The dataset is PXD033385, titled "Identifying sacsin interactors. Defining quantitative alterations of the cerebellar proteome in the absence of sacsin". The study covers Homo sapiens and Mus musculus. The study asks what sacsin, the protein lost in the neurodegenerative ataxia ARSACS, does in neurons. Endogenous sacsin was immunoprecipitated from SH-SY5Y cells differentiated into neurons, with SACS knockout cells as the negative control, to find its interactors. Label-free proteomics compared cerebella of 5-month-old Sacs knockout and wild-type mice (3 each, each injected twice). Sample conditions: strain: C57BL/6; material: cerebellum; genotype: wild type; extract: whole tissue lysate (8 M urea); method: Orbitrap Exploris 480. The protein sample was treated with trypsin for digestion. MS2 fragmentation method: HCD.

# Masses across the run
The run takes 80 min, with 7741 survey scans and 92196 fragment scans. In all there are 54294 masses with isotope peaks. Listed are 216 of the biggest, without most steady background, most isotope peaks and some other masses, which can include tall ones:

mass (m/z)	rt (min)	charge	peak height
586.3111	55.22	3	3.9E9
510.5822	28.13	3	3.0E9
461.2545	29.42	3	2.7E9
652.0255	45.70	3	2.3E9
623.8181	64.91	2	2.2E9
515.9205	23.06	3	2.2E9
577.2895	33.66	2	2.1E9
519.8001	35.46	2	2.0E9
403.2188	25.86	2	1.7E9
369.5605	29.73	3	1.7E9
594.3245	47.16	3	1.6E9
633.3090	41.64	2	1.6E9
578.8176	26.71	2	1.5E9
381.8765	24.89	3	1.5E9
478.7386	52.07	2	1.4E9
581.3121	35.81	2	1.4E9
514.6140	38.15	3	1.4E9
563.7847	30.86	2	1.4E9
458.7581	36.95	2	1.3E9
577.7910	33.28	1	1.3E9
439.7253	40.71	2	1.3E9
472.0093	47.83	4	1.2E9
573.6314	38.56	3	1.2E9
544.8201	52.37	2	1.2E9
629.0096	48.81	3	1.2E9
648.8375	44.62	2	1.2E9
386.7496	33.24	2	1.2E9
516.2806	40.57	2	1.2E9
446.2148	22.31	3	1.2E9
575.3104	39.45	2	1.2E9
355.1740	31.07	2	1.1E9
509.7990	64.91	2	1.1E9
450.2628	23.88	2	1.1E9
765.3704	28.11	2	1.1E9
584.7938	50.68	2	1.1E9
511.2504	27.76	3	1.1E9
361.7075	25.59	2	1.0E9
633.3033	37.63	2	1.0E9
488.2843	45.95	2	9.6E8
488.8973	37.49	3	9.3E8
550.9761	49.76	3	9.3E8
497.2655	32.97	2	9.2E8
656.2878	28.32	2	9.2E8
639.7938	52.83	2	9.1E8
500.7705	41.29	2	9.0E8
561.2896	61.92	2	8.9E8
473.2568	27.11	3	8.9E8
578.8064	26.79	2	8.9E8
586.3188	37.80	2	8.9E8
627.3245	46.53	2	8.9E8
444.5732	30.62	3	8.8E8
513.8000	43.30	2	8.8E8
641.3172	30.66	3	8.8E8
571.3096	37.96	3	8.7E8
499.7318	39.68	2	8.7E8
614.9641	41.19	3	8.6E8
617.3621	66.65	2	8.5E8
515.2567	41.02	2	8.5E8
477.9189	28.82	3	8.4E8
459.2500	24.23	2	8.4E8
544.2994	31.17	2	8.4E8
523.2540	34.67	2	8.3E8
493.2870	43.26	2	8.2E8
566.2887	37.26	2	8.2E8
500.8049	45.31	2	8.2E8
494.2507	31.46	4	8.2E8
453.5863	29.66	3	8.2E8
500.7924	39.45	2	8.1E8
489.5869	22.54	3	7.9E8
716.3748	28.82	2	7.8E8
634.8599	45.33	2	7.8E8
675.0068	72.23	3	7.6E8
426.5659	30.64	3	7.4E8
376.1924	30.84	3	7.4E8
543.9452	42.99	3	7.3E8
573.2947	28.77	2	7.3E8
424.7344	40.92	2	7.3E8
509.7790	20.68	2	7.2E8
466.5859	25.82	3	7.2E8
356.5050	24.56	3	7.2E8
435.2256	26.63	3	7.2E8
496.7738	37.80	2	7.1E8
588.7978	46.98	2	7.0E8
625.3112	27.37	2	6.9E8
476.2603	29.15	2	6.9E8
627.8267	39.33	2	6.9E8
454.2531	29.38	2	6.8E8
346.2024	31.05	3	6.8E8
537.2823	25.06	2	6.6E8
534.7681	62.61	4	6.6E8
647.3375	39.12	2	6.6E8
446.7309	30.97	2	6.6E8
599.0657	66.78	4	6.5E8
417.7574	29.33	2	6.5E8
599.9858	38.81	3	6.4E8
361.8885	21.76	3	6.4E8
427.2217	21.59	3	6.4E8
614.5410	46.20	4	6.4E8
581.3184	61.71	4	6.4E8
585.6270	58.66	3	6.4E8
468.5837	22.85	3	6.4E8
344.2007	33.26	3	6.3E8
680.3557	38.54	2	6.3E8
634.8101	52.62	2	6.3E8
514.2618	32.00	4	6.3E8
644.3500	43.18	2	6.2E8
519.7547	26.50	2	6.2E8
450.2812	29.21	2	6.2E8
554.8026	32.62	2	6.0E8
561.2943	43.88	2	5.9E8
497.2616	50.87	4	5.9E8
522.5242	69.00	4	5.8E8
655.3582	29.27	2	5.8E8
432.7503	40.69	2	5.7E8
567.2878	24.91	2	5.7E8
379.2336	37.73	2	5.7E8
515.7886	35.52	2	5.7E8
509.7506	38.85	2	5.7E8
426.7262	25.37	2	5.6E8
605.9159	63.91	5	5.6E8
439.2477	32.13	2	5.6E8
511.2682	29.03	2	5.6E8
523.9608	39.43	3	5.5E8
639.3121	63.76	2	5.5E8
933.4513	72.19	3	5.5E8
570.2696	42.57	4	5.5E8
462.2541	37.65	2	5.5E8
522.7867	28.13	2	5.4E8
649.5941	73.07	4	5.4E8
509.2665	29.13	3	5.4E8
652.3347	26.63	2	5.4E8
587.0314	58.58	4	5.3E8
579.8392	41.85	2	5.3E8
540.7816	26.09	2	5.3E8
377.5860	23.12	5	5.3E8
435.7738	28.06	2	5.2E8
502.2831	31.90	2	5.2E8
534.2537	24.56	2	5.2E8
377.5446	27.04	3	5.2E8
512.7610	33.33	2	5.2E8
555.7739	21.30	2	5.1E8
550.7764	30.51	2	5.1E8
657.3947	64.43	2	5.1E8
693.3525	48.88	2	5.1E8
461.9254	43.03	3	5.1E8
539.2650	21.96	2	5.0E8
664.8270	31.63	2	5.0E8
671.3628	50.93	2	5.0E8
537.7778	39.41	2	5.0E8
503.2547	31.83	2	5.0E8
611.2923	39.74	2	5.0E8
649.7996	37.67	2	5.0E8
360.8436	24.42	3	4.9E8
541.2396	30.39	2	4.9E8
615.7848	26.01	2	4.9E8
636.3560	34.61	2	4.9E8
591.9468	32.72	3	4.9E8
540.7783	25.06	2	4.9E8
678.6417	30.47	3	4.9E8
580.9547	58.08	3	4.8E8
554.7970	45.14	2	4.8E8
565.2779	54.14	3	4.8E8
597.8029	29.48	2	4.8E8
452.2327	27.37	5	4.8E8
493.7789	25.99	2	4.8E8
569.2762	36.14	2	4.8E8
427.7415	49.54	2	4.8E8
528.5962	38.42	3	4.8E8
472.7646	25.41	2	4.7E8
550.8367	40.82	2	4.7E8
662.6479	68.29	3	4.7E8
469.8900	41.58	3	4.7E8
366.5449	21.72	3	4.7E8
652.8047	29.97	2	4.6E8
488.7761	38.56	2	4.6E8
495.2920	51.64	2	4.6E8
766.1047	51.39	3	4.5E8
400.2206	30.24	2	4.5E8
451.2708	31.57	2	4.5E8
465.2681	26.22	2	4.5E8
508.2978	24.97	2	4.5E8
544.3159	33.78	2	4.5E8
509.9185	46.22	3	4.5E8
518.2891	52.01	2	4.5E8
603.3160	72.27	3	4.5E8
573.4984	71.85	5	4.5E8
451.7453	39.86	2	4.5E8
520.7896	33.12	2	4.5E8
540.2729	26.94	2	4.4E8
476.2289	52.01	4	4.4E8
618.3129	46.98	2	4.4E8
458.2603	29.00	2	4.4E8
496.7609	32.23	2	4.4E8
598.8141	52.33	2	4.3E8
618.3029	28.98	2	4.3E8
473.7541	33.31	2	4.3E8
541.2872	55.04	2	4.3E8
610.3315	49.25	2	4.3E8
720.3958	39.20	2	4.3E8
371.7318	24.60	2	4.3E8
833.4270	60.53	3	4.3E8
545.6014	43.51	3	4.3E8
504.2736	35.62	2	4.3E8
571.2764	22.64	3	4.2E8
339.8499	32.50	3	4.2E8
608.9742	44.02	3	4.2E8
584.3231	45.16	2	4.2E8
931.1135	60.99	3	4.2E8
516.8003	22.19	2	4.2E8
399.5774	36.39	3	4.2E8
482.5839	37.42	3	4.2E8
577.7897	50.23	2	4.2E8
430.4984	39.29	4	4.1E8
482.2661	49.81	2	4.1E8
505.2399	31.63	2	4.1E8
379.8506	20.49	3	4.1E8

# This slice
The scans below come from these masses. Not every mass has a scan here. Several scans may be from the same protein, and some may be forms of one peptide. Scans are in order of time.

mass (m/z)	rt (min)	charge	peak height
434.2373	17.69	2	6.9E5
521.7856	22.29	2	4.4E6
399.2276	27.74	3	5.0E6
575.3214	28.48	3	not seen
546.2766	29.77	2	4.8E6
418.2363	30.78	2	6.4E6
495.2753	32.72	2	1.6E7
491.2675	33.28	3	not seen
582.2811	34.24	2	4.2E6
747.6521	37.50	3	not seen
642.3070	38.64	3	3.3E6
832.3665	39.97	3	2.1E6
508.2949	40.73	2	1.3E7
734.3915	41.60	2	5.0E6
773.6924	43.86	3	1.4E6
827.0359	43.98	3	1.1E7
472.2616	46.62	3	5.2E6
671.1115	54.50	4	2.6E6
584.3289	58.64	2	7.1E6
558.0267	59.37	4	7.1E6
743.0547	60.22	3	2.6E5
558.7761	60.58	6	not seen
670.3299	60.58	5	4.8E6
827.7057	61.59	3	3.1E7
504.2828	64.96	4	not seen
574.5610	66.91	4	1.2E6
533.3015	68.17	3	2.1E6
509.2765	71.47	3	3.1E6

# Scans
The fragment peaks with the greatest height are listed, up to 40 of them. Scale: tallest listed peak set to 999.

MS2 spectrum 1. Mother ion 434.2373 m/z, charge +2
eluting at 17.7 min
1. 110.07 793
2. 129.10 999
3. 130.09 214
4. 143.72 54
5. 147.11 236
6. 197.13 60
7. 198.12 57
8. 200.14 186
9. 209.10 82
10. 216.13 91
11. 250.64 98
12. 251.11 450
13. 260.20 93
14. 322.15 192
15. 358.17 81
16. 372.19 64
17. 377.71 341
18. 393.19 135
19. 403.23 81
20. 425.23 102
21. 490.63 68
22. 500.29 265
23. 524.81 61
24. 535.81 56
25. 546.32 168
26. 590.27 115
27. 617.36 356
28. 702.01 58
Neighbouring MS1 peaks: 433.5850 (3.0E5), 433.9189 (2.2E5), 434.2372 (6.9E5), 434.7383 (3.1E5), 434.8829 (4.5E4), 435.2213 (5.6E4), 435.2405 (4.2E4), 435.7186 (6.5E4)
Rank 1: (+42.01)-AHAASQLK (prob. 0.99)
Source protein: 480-kDa ankyrinG (Ank3, W6PPR4)
Assigned peaks:
y1-H2O+	129.10
H immonium	110.07
b2+	251.11
y6+	617.36
y7++	377.71
y1+	147.11
y1-NH3+	130.09
b3+	322.15
y5+	546.32
b4+	393.19
b6-H2O+	590.27
prec-H2O++	425.23
y2+	260.20
int(HA)	209.10
int(AASQ)	358.17

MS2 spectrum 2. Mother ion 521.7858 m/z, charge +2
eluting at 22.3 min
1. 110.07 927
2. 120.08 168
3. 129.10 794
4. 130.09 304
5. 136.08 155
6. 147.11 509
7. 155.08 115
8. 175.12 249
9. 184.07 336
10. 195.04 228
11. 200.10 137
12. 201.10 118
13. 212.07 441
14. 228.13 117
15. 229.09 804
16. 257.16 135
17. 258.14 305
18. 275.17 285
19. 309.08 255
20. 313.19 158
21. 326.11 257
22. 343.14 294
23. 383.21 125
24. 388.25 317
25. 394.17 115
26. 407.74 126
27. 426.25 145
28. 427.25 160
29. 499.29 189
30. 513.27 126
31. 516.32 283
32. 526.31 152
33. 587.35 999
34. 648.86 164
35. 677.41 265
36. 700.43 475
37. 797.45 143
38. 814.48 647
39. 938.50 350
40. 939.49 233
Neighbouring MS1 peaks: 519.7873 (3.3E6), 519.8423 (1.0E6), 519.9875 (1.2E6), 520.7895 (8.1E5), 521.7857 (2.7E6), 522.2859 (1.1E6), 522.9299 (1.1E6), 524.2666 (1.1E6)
Rank 1: NNNLVANVGK (prob. 0.65); NNLNVANVGK (prob. 0.05); another sequence or form (prob. 0.30)
The peaks leave doubt about the order of one residue pair.
Assigned peaks under the best match:
y6+	587.35
b2+	229.09
y1-H2O+	129.10
y8+	814.48
y1+	147.11
y7+	700.43
b2-NH3+	212.07
y1-NH3+	130.09
b3+	343.14
b3-NH3+	326.11
y8-NH3+	797.45
prec-NH3++	513.27
y8++	407.74
a2+	201.10
int(NL)	228.13

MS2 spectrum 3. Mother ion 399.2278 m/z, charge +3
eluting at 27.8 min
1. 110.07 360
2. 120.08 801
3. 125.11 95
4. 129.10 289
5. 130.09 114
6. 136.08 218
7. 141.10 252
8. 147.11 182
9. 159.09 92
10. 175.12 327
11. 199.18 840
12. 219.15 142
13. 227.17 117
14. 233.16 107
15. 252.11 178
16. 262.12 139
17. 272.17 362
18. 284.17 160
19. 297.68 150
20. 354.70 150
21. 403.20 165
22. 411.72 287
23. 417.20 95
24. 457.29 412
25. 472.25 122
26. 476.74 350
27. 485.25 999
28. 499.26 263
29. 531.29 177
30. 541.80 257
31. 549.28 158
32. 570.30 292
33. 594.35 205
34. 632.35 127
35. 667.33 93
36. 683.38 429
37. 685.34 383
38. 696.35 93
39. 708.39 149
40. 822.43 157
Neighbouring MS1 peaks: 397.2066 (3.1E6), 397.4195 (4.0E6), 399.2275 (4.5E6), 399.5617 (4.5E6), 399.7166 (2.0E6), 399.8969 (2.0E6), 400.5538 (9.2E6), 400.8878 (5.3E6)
Rank 1: LIFNNHGKPR (prob. 0.99)
Source protein: AP-3 complex subunit sigma-1 (Ap3s1, Q9DCR2)
Assigned peaks:
y8++	485.25
a2+	199.18
F immonium	120.08
y4+	457.29
y2+	272.17
H immonium	110.07
y8-NH3++	476.74
y1+	175.12
y7++	411.72
y9++	541.80
y5+	594.35
int(NH)	252.11
y7-NH3++	403.20
y7+	822.43
y6++	354.70
y5++	297.68
y6+	708.39
int(FN)	262.12
b2+	227.17

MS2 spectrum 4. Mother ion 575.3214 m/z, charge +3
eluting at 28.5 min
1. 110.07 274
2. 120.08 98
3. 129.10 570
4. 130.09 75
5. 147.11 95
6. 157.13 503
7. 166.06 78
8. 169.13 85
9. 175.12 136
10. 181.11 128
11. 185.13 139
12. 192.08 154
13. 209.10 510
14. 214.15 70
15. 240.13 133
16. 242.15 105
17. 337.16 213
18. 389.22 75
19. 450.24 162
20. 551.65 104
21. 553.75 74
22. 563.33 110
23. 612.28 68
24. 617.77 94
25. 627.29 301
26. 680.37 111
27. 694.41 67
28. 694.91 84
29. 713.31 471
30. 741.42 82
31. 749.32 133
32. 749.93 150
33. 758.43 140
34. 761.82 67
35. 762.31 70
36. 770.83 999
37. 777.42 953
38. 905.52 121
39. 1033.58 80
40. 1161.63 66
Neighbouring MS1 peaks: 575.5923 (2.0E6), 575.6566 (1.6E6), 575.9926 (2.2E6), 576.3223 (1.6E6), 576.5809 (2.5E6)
Rank 1: AHQILQQKPTQYLR (prob. 0.90)
Source protein: 1-phosphatidylinositol 4,5-bisphosphate phosphodiesterase eta-2 (Plch2, A2AP18)
Assigned peaks:
y6+	777.42
b2+	209.10
H immonium	110.07
b3+	337.16
b4+	450.24
y12-NH3++	749.93
y12++	758.43
y1+	175.12
a2+	181.11
y7+	905.52
y5+	680.37
b5+	563.33
int(QI)	242.15
y13+++	551.65
y11++ M+1	694.91
y8+	1033.58
y6++	389.22
int(QI-CO)	214.15
y11++	694.41
y9+	1161.63

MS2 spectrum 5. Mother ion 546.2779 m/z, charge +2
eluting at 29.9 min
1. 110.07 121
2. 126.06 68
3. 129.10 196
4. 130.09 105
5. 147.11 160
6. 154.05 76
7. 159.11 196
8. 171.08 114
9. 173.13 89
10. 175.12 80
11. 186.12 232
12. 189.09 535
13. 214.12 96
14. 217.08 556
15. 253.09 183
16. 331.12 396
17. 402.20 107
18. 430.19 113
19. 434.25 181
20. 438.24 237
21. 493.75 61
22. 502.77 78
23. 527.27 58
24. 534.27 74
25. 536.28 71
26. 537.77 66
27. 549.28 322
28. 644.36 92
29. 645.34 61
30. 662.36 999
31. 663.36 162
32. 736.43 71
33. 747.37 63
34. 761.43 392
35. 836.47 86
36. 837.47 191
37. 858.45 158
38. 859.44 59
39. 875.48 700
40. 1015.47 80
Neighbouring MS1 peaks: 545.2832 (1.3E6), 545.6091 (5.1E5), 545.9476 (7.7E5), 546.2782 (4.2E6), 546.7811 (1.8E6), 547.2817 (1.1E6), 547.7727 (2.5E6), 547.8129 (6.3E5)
Rank 1: SENVIDRMK (prob. 0.99)
Source protein: MICOS complex subunit Mic19 (Chchd3, Q9CRB9)
Assigned peaks:
y5+	662.36
y7+	875.48
b2+	217.08
a2+	189.09
b3+	331.12
y6+	761.43
y4+	549.28
y7++	438.24
int(NV-CO)	186.12
y1-H2O+	129.10
y3+	434.25
y1+	147.11
y7-NH3+	858.45
b4+	430.19
a4+	402.20
y1-NH3+	130.09
int(NV)	214.12
y5-H2O+	644.36
y8++	502.77
prec-NH3++	537.77
y5-NH3+	645.34
y8-H2O++	493.75

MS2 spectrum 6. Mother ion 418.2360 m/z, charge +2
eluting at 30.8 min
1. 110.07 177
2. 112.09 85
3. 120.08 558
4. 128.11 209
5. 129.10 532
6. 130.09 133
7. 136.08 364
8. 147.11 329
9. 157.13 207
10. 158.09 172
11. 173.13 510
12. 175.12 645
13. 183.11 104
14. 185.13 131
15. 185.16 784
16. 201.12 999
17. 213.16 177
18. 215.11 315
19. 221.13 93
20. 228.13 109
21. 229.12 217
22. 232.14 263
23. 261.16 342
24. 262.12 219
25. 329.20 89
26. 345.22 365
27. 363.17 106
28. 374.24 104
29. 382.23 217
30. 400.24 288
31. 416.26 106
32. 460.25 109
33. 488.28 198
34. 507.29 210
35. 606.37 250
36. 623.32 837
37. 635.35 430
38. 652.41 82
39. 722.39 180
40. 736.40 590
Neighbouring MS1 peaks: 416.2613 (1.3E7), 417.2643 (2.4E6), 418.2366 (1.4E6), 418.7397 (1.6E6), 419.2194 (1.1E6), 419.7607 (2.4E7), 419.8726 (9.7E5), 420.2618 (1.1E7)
Rank 1: VTFNLNK (prob. 0.99)
Source protein: DNA/RNA-binding protein KIN17 (Kin, Q8K339)
Assigned peaks:
b2+	201.12
y6+	736.40
F immonium	120.08
y1-H2O+	129.10
a2+	173.13
y5+	635.35
y2+	261.16
y1+	147.11
y4+	488.28
y1-NH3+	130.09
int(TFN)	363.17
y3+	374.24
b2-H2O+	183.11

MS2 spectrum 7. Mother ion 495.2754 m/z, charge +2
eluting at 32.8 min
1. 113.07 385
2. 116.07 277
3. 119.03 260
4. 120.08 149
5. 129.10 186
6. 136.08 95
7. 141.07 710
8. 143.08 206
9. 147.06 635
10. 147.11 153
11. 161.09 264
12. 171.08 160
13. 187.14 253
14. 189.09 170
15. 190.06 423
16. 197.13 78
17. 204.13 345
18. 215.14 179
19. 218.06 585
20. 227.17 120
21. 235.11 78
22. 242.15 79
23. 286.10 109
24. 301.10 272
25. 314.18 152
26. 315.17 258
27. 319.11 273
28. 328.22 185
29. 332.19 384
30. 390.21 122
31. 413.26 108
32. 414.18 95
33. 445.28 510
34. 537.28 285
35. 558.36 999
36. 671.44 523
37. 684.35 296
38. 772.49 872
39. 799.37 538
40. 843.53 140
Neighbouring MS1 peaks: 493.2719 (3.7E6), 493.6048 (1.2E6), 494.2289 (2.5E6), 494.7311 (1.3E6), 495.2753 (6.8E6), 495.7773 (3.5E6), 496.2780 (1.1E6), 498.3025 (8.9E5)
Rank 1: GTC(+57.02)LLIANK (prob. 0.70); GC(+57.02)TLLIANK (prob. 0.25)
The peaks leave doubt about the order of one residue pair.
Source protein: Histone-arginine methyltransferase CARM1 (Carm1, Q9WVG6), if the peptide is right
Assigned peaks under the best match:
y5+	558.36
b2-H2O+	141.07
y6+	671.44
y4+	445.28
y3+	332.19
b3+	319.11
b3-H2O+	301.10
y3-NH3+	315.17
y1-H2O+	129.10
y1+	147.11
y3-H2O+	314.18
b4-H2O+	414.18

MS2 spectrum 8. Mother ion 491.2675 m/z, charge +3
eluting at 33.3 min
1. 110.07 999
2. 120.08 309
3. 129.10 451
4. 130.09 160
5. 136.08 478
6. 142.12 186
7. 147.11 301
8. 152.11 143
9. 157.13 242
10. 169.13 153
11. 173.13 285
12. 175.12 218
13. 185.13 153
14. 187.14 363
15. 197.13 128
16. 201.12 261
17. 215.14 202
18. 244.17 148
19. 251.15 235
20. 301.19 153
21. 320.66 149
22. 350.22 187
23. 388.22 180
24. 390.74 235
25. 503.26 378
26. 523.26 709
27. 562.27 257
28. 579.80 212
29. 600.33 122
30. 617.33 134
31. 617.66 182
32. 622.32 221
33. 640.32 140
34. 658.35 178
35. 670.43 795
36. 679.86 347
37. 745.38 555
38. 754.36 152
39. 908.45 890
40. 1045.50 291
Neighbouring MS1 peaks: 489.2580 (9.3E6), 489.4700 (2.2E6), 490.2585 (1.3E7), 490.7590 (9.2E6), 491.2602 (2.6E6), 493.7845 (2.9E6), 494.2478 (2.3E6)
Rank 1: LTVLHYSGNVSGPK (prob. 0.99)
Source protein: 480-kDa ankyrinG (Ank3, W6PPR4)
Assigned peaks:
H immonium	110.07
y9+	908.45
y10++	523.26
y8+	745.38
Y immonium	136.08
y1-H2O+	129.10
a2+	187.14
y13++	679.86
y1+	147.11
y10+	1045.50
int(TV-CO)	173.13
int(TV)	201.12
int(LH)	251.15
y11++	579.80
b2+	215.14
int(VLH)	350.22
y4+	388.22
y7+	658.35
y1-NH3+	130.09
y3+	301.19
y2+	244.17
b2-H2O+	197.13

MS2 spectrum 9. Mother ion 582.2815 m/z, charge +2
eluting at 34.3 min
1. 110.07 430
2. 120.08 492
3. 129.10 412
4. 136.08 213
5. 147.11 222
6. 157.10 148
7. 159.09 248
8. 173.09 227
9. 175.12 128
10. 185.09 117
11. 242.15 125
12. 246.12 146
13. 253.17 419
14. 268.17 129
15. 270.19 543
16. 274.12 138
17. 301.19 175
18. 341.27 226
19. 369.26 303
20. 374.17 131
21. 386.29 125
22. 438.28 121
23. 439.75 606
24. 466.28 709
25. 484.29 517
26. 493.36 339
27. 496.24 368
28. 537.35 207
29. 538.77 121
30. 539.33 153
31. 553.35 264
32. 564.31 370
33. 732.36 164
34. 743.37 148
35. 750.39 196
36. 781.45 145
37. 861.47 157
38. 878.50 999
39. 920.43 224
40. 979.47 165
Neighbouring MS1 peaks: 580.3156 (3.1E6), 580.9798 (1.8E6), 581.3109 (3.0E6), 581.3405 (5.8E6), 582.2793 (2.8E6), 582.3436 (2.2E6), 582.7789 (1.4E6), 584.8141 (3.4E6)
Rank 1: SPDSLEFSPGK (prob. 0.90)
Source protein: 480-kDa ankyrinG (Ank3, W6PPR4)
Assigned peaks:
F immonium	120.08
y1-H2O+	129.10
y1+	147.11
y3+	301.19
y9+	979.47
a2+	157.10
y10++	538.77
b2+	185.09

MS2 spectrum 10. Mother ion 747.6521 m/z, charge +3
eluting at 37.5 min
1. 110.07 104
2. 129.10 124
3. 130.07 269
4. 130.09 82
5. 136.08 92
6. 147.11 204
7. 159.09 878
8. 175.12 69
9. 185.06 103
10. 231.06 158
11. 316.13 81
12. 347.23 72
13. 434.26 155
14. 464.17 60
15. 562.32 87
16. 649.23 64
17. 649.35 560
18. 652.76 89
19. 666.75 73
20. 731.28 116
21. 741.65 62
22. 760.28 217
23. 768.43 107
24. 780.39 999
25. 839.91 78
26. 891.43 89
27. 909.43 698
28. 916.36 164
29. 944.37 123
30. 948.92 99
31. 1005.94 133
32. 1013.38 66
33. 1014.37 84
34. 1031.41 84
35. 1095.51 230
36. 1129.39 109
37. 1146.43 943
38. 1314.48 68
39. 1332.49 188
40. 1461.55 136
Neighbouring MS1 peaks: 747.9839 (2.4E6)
Rank 1: DDNGSRDPSSDWEMSQSSIK (prob. 0.99)
Source protein: Cell division cycle protein 16 homolog (Cdc16, Q8R349)
Assigned peaks:
y7+	780.39
b11+	1146.43
W immonium	159.09
y8+	909.43
y6+	649.35
y9+	1095.51
b7+	760.28
y1+	147.11
b12+	1332.49
b2+	231.06
y4+	434.26
b13+	1461.55
y18++	1005.94
y1-H2O+	129.10
b9+	944.37
b13++	731.28
b11-NH3+	1129.39
y17++	948.92
y8-H2O+	891.43
y5+	562.32
b10-NH3+	1014.37
b10+	1031.41
y1-NH3+	130.09
int(WE)	316.13
b12++	666.75
y3+	347.23
b12-H2O+	1314.48
b10-H2O+	1013.38
prec-H2O+++	741.65
b9-NH3++	464.17

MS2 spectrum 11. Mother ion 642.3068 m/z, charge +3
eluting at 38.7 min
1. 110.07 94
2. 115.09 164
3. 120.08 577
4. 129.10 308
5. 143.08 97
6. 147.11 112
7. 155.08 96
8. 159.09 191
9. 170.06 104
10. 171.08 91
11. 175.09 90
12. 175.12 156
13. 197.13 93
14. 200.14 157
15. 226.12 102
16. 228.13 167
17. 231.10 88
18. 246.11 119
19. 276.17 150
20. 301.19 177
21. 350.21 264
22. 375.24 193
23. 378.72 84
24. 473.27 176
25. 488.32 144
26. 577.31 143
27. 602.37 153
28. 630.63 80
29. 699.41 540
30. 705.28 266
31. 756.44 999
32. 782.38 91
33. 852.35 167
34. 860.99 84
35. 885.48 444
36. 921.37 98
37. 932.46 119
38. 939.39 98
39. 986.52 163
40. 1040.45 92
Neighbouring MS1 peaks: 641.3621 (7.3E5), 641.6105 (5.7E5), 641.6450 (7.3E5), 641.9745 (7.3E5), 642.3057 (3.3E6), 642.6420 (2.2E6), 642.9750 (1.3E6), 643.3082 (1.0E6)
Rank 1: AADKDTCFSTEGPNLVTR (prob. 0.99)
Source protein: Albumin (Alb, P07724)
Assigned peaks:
y7+	756.44
F immonium	120.08
y6+	699.41
y8+	885.48
b7+	705.28
y6++	350.21
y3+	375.24
int(NL)	228.13
b8+	852.35
a2+	115.09
y9+	986.52
int(NL-CO)	200.14
y1+	175.12
y5+	602.37
y2+	276.17
y4+	488.32
b9+	939.39
b9-H2O+	921.37
b2+	143.08
int(GP)	155.08
b10+	1040.45
int(TE)	231.10
y7++	378.72

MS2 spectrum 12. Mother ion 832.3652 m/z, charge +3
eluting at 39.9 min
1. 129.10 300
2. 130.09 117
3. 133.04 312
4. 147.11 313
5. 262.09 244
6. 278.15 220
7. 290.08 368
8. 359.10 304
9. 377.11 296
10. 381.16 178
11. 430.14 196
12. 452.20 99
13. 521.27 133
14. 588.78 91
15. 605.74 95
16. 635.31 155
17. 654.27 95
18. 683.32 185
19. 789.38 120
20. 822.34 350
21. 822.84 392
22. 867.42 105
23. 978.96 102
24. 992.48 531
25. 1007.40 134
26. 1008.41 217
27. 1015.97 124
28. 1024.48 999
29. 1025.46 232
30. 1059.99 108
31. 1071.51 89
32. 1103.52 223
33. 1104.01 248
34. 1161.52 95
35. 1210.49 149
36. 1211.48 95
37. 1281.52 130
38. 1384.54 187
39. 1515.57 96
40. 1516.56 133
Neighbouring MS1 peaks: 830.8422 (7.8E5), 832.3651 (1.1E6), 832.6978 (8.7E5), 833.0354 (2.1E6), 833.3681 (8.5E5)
Rank 1: C(+57.02)ESAPGC(+57.02)GVWQRPM(+15.99)IDNPNYK (prob. 0.90)
Source protein: Calnexin (Canx, P35564)
Assigned peaks:
y17++	1024.48
y17-CH4SO++	992.48
b2+	290.08
y1+	147.11
a1+	133.04
b3-H2O+	359.10
y1-H2O+	129.10
b3+	377.11
a2+	262.09
y19++	1103.52
b4-H2O+	430.14
y5+	635.31
y4+	521.27
y17-NH3++	1015.97
y12++	789.38
y1-NH3+	130.09
y18++	1059.99
y14++	867.42
y19-CH4SO++	1071.51

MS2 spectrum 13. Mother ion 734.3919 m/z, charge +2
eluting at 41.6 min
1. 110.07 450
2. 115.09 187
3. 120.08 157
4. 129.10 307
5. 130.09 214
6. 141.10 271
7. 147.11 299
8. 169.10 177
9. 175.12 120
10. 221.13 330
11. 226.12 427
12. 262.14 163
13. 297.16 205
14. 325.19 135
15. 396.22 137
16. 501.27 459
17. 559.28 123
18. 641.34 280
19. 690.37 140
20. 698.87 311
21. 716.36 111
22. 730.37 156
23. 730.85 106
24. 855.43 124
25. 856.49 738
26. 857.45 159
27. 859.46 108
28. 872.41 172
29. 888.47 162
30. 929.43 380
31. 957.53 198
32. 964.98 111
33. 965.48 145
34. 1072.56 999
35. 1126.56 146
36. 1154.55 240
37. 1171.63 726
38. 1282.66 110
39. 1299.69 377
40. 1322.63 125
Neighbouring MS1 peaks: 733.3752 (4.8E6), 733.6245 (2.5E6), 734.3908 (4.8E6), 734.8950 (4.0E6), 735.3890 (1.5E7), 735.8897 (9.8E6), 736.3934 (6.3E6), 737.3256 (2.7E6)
Rank 1: APQVS(+27.99)TPTLVEAAR (prob. 0.90)
Source protein: Albumin (Alb, P07724)
Assigned peaks:
y10+	1072.56
y8+	856.49
y11+	1171.63
int(PQ)	226.12
y12+	1299.69
y13++	698.87
y12-H2O++	641.34
a2+	141.10
b3+	297.16
y9+	957.53
b2+	169.10
y13-NH3++	690.37
b4+	396.22
int(PQV)	325.19
y1+	175.12
y12-NH3+	1282.66

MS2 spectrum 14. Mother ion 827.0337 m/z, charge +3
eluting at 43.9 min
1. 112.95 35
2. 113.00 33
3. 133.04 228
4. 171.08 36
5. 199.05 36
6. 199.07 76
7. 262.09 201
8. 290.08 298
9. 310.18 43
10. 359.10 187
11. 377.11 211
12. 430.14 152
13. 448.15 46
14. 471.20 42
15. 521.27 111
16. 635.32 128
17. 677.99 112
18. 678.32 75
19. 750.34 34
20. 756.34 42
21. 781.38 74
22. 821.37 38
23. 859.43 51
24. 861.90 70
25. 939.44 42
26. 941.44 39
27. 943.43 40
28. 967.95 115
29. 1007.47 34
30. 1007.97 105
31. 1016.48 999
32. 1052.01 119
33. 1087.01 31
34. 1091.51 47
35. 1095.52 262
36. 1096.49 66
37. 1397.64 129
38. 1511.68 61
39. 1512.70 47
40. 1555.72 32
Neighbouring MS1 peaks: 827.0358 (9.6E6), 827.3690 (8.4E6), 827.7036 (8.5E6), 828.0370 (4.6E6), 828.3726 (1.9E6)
Relative to scan 12, the neutral mass is about 15.99 Da lighter. Recurring here: scan 12's b2+, b3+, y4+ and y5+. Shifted by that mass, divided by the ion's charge: that scan's y12++ to 781.38, y14++ to 859.43, y17++ to 1016.48, y18++ to 1052.01, y19++ to 1095.52.
Rank 1: C(+57.02)ESAPGC(+57.02)GVWQRPMIDNPNYK (prob. 0.99)
Source protein: Calnexin (Canx, P35564)
Assigned peaks:
y17++	1016.48
b2+	290.08
y19++	1095.52
a1+	133.04
b3+	377.11
a2+	262.09
b3-H2O+	359.10
b4-H2O+	430.14
y5+	635.32
y18++	1052.01
y16++	967.95
y4+	521.27
y17-NH3++	1007.97
y12++	781.38
y14++	859.43
y9+	1091.51
b4+	448.15
y2+	310.18
y15++	939.44
int(PGC(+57.02)GV)	471.20
prec-NH3+++	821.37
y17-H2O++	1007.47
y6+	750.34
y19-NH3++	1087.01

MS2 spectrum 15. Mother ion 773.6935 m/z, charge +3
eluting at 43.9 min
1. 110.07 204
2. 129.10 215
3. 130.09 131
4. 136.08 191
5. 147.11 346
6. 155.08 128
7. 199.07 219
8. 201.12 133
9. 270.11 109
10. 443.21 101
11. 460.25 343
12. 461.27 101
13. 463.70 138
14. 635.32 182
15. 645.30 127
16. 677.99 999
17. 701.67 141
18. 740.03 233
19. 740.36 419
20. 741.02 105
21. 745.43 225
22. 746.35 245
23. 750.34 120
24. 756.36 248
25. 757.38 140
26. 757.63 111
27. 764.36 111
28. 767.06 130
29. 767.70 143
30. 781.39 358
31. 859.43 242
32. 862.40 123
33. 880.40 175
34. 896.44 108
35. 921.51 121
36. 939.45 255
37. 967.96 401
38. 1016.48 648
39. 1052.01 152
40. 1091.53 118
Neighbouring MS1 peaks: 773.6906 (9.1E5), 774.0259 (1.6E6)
Against scan 14, the neutral mass is about 160.02 Da lighter. Recurring here: that scan's y6+, y9+, y12++, y14++, y15++, y16++, y17++ and y18++.
Rank 1: ESAPGC(+57.02)GVWQRPMIDNPNYK (prob. 0.99)
Source protein: Calnexin (Canx, P35564)
Assigned peaks:
y17+++	677.99
y17++	1016.48
y16++	967.96
y12++	781.39
y1+	147.11
y15++	939.45
y14++	859.43
b2-H2O+	199.07
y1-H2O+	129.10
Y immonium	136.08
y5+	635.32
y18++	1052.01
prec-H2O+++	767.70
y18+++	701.67
y1-NH3+	130.09
int(PG)	155.08
y6+	750.34
y9+	1091.53
b3-H2O+	270.11

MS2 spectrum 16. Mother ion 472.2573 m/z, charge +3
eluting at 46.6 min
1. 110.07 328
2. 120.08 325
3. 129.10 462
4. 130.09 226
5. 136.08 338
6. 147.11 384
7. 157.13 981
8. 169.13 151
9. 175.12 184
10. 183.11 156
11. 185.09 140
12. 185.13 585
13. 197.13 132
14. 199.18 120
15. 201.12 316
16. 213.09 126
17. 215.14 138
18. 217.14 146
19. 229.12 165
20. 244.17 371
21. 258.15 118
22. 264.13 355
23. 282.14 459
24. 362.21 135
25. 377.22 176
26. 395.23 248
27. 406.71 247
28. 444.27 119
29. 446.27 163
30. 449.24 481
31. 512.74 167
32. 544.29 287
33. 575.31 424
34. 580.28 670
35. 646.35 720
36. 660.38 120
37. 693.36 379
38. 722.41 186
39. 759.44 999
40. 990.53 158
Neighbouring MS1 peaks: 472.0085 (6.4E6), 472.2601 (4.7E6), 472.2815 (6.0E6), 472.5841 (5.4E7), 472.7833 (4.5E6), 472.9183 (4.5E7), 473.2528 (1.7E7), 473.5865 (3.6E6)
Rank 1: EVVPPSIIMSSQK (prob. 0.99)
Source protein: NADH dehydrogenase [ubiquinone] 1 alpha subcomplex subunit 7 (Ndufa7, Q9Z1P6)
Assigned peaks:
y5+	580.28
y4+	449.24
y1-H2O+	129.10
int(PPS)	282.14
y1+	147.11
y6+	693.36
int(PPS-H2O)	264.13
a2+	201.12
y10++	544.29
int(PPSI)	395.23
y1-NH3+	130.09
b7+	722.41
b2+	229.12
y9+	990.53
y3+	362.21
y2-NH3+	258.15
Probable co-eluting peptide: AILAELTGR (2+), giving y1+ 175.12, b2+ 185.13, y4+ 446.27, y5+ 575.31, y6+ 646.35, y7+ 759.44

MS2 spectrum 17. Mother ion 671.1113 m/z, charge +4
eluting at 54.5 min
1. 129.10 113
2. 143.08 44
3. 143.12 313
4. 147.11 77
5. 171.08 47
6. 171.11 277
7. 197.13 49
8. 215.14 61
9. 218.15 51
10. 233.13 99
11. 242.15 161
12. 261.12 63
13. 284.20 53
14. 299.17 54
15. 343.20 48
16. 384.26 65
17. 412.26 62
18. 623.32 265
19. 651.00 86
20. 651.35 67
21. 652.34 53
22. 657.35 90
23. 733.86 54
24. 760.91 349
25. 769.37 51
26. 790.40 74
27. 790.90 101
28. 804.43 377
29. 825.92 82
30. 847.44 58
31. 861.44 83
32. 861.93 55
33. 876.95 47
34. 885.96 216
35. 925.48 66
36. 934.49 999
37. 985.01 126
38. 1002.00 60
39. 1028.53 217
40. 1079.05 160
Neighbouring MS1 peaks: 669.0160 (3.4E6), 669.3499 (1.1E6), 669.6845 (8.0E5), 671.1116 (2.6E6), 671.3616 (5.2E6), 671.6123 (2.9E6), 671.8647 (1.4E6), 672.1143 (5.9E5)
Rank 1: GLLGALTSTPYSPTQHLEREQALAK (prob. 0.99)
Source protein: CYFIP-related Rac1 interactor B (Cyrib, Q921M7)
Assigned peaks:
y16++	934.49
y14++	804.43
y13++	760.91
a2+	143.12
b2+	171.11
y16+++	623.32
y18++	1028.53
y15++	885.96
int(LGA)	242.15
y19++	1079.05
y17++	985.01
y1-H2O+	129.10
int(PY-CO)	233.13
y1+	147.11
b18-NH3++	925.48
y4-H2O+	384.26
int(PY)	261.12
b5+	412.26
int(LT)	215.14
b3+	284.20
y2+	218.15
int(LT-H2O)	197.13
int(GALT)	343.20
y15-H2O++	876.95

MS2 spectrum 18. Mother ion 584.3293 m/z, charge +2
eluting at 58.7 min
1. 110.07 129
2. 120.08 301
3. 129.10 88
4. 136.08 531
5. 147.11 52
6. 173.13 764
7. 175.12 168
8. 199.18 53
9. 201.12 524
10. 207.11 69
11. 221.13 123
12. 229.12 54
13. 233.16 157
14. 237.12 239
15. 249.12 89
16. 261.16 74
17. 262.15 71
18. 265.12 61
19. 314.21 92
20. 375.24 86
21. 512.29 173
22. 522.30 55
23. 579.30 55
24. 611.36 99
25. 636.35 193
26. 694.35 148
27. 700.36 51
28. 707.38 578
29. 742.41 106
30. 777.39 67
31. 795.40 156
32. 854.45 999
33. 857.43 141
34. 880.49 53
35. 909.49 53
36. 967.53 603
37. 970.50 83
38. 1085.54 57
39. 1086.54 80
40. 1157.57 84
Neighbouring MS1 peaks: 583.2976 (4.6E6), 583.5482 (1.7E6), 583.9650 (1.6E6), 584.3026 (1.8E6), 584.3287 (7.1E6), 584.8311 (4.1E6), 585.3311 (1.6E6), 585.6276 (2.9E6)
Rank 1: SIIFANYIAR (prob. 0.99)
Source protein: Ras-related GTP-binding protein A (Rraga, Q80X95) (or a close relative)
Assigned peaks:
y7+	854.45
a2+	173.13
y8+	967.53
y6+	707.38
Y immonium	136.08
b2+	201.12
F immonium	120.08
y5+	636.35
y1+	175.12
int(IF-CO)	233.16
b3+	314.21
int(IF)	261.16
y4+	522.30
Probable co-eluting peptide: VPRPEDTLTYADLDMVHLSR (4+), giving y2+ 262.15, y3+ 375.24, y4+ 512.29, y5+ 611.36, b6+ 694.35, b7+ 795.40, y7+ 857.43, y9+ 1085.54

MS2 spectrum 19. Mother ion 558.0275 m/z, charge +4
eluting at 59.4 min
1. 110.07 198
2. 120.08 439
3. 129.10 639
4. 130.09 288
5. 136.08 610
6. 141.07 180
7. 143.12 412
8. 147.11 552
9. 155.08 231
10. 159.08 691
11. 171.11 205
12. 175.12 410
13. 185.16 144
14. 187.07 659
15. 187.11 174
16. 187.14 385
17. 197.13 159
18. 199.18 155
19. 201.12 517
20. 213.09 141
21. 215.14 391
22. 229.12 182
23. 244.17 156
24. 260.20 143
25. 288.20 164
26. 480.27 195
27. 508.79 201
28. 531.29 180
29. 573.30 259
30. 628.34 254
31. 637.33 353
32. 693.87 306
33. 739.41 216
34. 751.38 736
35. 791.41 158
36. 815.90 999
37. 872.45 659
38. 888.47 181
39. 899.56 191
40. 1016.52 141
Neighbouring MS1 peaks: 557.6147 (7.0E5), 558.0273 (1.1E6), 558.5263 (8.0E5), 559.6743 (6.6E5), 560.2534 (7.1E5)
Rank 1: DAEGILEDLQSYRGAGHEIR (prob. 0.90)
Source protein: CYFIP-related Rac1 interactor B (Cyrib, Q921M7)
Assigned peaks:
y14++	815.90
y13++	751.38
a2+	159.08
b2+	187.07
y15++	872.45
Y immonium	136.08
int(DL-CO)	201.12
int(GI-CO)	143.12
y1+	175.12
y11++	637.33
y12++	693.87
y10++	573.30
int(GI)	171.11
H immonium	110.07
int(DL)	229.12
y2+	288.20

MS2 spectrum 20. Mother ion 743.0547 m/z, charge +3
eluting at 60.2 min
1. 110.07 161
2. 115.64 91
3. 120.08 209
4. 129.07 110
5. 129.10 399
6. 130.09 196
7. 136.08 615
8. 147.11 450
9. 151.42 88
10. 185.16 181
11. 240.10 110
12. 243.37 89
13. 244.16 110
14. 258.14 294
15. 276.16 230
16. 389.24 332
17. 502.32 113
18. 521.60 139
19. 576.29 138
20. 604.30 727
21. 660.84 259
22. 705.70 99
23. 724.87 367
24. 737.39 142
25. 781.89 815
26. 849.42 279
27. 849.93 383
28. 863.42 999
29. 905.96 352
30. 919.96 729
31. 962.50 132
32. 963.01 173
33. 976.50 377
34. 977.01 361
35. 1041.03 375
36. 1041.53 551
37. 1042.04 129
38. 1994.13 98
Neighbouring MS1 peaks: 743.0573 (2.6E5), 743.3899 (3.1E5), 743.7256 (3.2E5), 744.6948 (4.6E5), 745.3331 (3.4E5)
Rank 1: RYRGPGIYEDLQNYILEK (prob. 0.90)
Source protein: Thioredoxin-related transmembrane protein 4 (Tmx4, Q8C0L0)
Assigned peaks:
b14++	863.42
b13++	781.89
b15++	919.96
b10++	604.30
Y immonium	136.08
b17++ M+1	1041.53
y1+	147.11
y1-H2O+	129.10
b16++	976.50
b17++	1041.03
b12++	724.87
y3+	389.24
y2-H2O+	258.14
b11++	660.84
y2+	276.16
y1-NH3+	130.09
prec-NH3+++	737.39
y4+	502.32

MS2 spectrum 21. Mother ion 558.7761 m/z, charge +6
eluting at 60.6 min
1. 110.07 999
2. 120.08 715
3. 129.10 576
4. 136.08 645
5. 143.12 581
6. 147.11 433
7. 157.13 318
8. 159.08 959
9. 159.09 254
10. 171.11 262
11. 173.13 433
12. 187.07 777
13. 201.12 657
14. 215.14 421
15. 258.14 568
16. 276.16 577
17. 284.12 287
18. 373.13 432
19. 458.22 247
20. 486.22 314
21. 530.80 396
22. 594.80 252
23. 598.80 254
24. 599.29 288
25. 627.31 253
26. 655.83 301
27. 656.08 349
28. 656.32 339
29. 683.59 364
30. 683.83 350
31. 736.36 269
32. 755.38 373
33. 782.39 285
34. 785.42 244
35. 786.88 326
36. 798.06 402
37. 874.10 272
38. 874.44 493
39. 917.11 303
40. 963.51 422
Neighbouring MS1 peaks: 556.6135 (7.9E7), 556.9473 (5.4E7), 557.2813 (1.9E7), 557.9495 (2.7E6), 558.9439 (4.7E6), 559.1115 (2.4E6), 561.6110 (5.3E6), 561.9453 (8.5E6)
Rank 1: DAEGILEDLQSYRGAGHEIREAIQHPADEK (prob. 0.90)
Source protein: CYFIP-related Rac1 interactor B (Cyrib, Q921M7)
Assigned peaks:
H immonium	110.07
a2+	159.08
b2+	187.07
Y immonium	136.08
int(GI-CO)	143.12
y2+	276.16
y1-H2O+	129.10
y2-H2O+	258.14
y23+++ M+1	874.44
y1+	147.11
b4+	373.13
y21+++	798.06
y20+++	755.38
b5+	486.22
y24+++	917.11
int(PAD)	284.12
y23+++	874.10
int(GI)	171.11
a5+	458.22

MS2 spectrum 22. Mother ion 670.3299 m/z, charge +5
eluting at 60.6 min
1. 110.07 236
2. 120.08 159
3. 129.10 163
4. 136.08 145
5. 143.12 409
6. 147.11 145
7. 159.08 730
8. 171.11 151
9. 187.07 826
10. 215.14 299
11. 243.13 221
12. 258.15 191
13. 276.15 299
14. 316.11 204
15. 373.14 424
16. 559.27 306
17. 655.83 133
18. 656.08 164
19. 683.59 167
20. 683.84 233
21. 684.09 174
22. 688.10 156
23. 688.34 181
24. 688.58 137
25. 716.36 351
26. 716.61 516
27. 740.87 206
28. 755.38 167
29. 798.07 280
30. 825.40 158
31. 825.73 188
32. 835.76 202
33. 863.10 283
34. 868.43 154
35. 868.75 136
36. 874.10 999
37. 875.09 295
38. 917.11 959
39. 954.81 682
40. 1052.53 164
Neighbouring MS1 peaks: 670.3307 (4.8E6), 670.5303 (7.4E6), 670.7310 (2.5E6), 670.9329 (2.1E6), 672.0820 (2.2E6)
Same neutral mass as scan 21, at another charge and at about the same time. Shared peaks include that scan's b2+, b4+, y1+, y2+, y20+++, y21+++, y23+++ and y24+++.
Rank 1: DAEGILEDLQSYRGAGHEIREAIQHPADEK (prob. 0.90)
Source protein: CYFIP-related Rac1 interactor B (Cyrib, Q921M7)
Assigned peaks:
y23+++	874.10
y24+++	917.11
b2+	187.07
a2+	159.08
y25+++	954.81
b4+	373.14
int(GI-CO)	143.12
y5+	559.27
y2+	276.15
int(LE-CO)	215.14
y21+++	798.07
H immonium	110.07
int(LE)	243.13
b3+	316.11
y22+++	835.76
y2-H2O+	258.15
y20+++	755.38
y1-H2O+	129.10
int(GI)	171.11
y1+	147.11
Y immonium	136.08

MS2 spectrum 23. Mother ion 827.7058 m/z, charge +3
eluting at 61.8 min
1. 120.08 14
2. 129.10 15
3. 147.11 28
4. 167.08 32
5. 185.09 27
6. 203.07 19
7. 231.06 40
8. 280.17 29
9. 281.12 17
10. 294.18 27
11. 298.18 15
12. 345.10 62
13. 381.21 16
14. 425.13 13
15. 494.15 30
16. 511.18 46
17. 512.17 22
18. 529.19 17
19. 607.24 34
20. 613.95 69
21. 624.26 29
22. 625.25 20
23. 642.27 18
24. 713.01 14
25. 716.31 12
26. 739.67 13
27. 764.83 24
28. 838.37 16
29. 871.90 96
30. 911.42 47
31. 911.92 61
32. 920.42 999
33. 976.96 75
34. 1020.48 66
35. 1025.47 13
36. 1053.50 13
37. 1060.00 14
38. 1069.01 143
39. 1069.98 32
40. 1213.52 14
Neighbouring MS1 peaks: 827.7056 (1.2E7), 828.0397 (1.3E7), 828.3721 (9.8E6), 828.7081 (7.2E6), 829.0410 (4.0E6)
Rank 1: DDNPSLPPFERPEAEAMCTSFK (prob. 0.99)
Source protein: Albumin (Alb, P07724)
Assigned peaks:
y16++	920.42
y19++	1069.01
y15++	871.90
y17++	976.96
y18++	1020.48
b3+	345.10
y16-NH3++	911.92
y16-H2O++	911.42
b5-H2O+	511.18
b2+	231.06
int(PS-H2O)	167.08
b6-H2O+	624.26
int(PSL-H2O)	280.17
y1+	147.11
int(PS)	185.09
y2+	294.18
b5-NH3+	512.17
b6-NH3+	625.25
a2+	203.07
b6+	642.27
b5+	529.19
y3+	381.21
int(PSL)	298.18
y1-H2O+	129.10
y19+++	713.01
y19-H2O++	1060.00
F immonium	120.08
y11+	1213.52
b4-NH3+	425.13
y6+	716.31

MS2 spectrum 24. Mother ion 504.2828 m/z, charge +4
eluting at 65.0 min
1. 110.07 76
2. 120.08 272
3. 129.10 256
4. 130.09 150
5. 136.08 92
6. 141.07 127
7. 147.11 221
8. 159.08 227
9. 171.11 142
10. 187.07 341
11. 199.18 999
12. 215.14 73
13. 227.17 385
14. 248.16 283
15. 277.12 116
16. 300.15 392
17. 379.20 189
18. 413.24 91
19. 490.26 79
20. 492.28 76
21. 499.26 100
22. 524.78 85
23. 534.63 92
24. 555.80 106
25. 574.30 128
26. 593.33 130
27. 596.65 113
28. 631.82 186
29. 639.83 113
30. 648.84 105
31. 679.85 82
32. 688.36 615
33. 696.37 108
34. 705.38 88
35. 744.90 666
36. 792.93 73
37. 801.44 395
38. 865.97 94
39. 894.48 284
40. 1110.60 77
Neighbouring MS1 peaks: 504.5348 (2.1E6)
Rank 1: LLGELLLDRHNFTIMTK (prob. 0.70); LLGELILDRHNFTIMTK (prob. 0.30)
Mass alone cannot separate the I and L versions.
Source protein: Calcium-binding protein 39 (Cab39, Q06138) (or a close relative)
Assigned peaks under the best match:
a2+	199.18
y12++	744.90
y11++	688.36
y13++	801.44
int(LGE)	300.15
b2+	227.17
int(GE)	187.07
y15++	894.48
y2+	248.16
F immonium	120.08
y1-H2O+	129.10
int(GE-CO)	159.08
y1+	147.11
y3+	379.20
y10++	631.82
y1-NH3+	130.09
int(LG)	171.11
y5+	593.33
y9++	574.30
y15+++	596.65
y14++	865.97
y13+++	534.63
b4+	413.24
y11-NH3++	679.85
H immonium	110.07
y4+	492.28
y13-NH3++	792.93
int(TI)	215.14

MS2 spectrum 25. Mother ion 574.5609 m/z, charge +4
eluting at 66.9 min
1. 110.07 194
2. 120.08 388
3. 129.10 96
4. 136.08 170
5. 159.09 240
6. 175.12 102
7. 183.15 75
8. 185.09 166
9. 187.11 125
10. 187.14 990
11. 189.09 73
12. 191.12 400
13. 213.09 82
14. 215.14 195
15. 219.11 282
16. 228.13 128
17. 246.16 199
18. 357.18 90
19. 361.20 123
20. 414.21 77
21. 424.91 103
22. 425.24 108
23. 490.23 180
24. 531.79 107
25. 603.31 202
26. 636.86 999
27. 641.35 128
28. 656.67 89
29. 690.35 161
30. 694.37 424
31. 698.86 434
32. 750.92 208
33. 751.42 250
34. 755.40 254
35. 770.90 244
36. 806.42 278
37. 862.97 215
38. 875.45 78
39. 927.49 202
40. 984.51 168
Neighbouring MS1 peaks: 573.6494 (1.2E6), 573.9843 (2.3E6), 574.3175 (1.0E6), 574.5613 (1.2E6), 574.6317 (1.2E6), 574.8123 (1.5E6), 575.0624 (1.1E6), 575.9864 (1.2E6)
Rank 1: TILNELAPRLPSYHSLEWR (prob. 0.99)
Source protein: COMM domain-containing protein 2 (Commd2, Q8BXC6)
Assigned peaks:
a2+	187.14
y17+++	694.37
y13++	806.42
y12++	770.90
W immonium	159.09
y14++	862.97
y15++	927.49
b2+	215.14
H immonium	110.07
Y immonium	136.08
y16++	984.51
int(PS)	185.09
y5+	690.35
int(LN)	228.13
y2+	361.20
b4-NH3+	425.24
y1+	175.12
int(LNE)	357.18
y16+++	656.67
y6++	414.21

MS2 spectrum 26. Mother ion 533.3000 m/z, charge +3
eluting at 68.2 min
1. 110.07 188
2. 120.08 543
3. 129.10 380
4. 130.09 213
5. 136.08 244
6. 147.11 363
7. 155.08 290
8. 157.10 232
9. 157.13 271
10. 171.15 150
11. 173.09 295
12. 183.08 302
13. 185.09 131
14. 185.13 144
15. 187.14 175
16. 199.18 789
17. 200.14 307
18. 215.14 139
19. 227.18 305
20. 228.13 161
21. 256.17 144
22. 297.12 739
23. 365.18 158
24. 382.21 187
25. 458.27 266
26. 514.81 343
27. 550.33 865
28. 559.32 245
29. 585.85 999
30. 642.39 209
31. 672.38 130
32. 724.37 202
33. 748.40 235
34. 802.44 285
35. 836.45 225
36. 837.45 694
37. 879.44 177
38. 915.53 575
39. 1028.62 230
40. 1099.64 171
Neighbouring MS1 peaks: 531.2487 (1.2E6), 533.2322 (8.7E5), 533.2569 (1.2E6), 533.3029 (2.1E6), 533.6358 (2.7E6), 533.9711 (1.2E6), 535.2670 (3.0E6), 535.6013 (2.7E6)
Rank 1: EANLAAIIERLQEK (prob. 0.99)
Source protein: Stathmin-2 (Stmn2, P55821)
Assigned peaks:
y10++	585.85
y9++	550.33
int(II-CO)	199.18
b3-H2O+	297.12
y7+	915.53
y1-H2O+	129.10
y1+	147.11
y8++	514.81
int(NL-CO)	200.14
int(II)	227.18
b2-H2O+	183.08
a2+	173.09
y6+	802.44
int(LA-CO)	157.13
y7++	458.27
y8+	1028.62
y1-NH3+	130.09
y11++	642.39
y9+	1099.64
int(NL)	228.13
int(LAA)	256.17
int(LA)	185.13

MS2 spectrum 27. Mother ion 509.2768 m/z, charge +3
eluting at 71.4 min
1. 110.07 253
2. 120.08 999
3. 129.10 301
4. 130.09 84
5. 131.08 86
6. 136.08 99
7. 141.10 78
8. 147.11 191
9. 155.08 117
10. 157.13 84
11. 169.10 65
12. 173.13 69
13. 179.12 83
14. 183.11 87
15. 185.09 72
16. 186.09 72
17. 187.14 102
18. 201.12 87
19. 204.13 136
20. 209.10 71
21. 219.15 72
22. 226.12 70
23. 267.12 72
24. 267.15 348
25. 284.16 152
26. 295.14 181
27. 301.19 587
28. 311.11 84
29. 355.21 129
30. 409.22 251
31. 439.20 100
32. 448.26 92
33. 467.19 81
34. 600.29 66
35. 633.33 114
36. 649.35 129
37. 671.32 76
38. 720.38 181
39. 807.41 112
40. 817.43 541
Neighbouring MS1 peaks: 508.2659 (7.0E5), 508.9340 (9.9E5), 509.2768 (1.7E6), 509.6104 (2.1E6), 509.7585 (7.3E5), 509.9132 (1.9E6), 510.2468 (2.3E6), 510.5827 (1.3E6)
Rank 1: FFVTTLPAFFHAK (prob. 0.99)
Source protein: Thioredoxin-related transmembrane protein 4 (Tmx4, Q8C0L0)
Assigned peaks:
F immonium	120.08
y7+	817.43
a2+	267.15
y1-H2O+	129.10
H immonium	110.07
y7++	409.22
y1+	147.11
y6+	720.38
b2+	295.14
y3+	355.21
y5+	649.35
y2-NH3+	201.12
y1-NH3+	130.09
int(PA-CO)	141.10
int(HA)	209.10
int(PAFFH)	600.29
int(PA)	169.10

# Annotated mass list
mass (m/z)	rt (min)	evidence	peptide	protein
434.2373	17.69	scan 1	(+42.01)-AHAASQLK	Ank3
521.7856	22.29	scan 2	NNNLVANVGK (uncertain)	-
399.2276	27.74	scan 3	LIFNNHGKPR	Ap3s1
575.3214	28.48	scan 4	AHQILQQKPTQYLR	Plch2
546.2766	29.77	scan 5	SENVIDRMK	Chchd3
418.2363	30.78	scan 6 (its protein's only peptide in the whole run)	VTFNLNK	Kin (rests on one peptide)
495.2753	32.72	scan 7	GTC(+57.02)LLIANK (uncertain)	Carm1, if the peptide is right
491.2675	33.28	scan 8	LTVLHYSGNVSGPK	Ank3
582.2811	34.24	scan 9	SPDSLEFSPGK	Ank3
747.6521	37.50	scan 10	DDNGSRDPSSDWEMSQSSIK	Cdc16
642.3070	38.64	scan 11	AADKDTCFSTEGPNLVTR	Alb
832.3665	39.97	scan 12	C(+57.02)ESAPGC(+57.02)GVWQRPM(+15.99)IDNPNYK	Canx
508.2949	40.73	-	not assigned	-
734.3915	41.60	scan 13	APQVS(+27.99)TPTLVEAAR	Alb
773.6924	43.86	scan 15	ESAPGC(+57.02)GVWQRPMIDNPNYK	Canx
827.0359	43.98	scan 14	C(+57.02)ESAPGC(+57.02)GVWQRPMIDNPNYK	Canx
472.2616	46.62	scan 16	EVVPPSIIMSSQK	Ndufa7
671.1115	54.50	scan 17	GLLGALTSTPYSPTQHLEREQALAK	Cyrib
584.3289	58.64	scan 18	SIIFANYIAR	Rraga (or a close relative)
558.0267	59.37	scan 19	DAEGILEDLQSYRGAGHEIR	Cyrib
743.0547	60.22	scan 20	RYRGPGIYEDLQNYILEK	Tmx4
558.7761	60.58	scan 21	DAEGILEDLQSYRGAGHEIREAIQHPADEK	Cyrib
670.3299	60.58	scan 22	DAEGILEDLQSYRGAGHEIREAIQHPADEK	Cyrib
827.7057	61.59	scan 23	DDNPSLPPFERPEAEAMCTSFK	Alb
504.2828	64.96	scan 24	LLGELLLDRHNFTIMTK (I or L uncertain)	Cab39 (or a close relative)
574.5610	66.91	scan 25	TILNELAPRLPSYHSLEWR	Commd2
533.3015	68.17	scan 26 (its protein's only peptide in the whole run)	EANLAAIIERLQEK	Stmn2 (rests on one peptide)
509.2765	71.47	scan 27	FFVTTLPAFFHAK	Tmx4

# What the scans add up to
- Scans 1, 8 and 9: 3 peptides of 480-kDa ankyrinG (Ank3, W6PPR4). These scans cover residues 2-9, 2529-2542 and 3034-3044 of its 4332 residues.
- Scans 11, 13 and 23: 3 peptides of Albumin (Alb, P07724). These scans cover residues 131-152, 439-452 and 585-602 of its 608 residues.
- Scans 12, 14 and 15: 2 peptides of Calnexin (Canx, P35564). These scans cover residues 361-381 of its 591 residues.
- Scans 17, 19, 21 and 22: 3 peptides of CYFIP-related Rac1 interactor B (Cyrib, Q921M7). These scans cover residues 45-74 and 106-130 of its 324 residues.
- Scans 20 and 27: 2 peptides of Thioredoxin-related transmembrane protein 4 (Tmx4, Q8C0L0). These scans cover residues 99-111 and 117-134 of its 335 residues.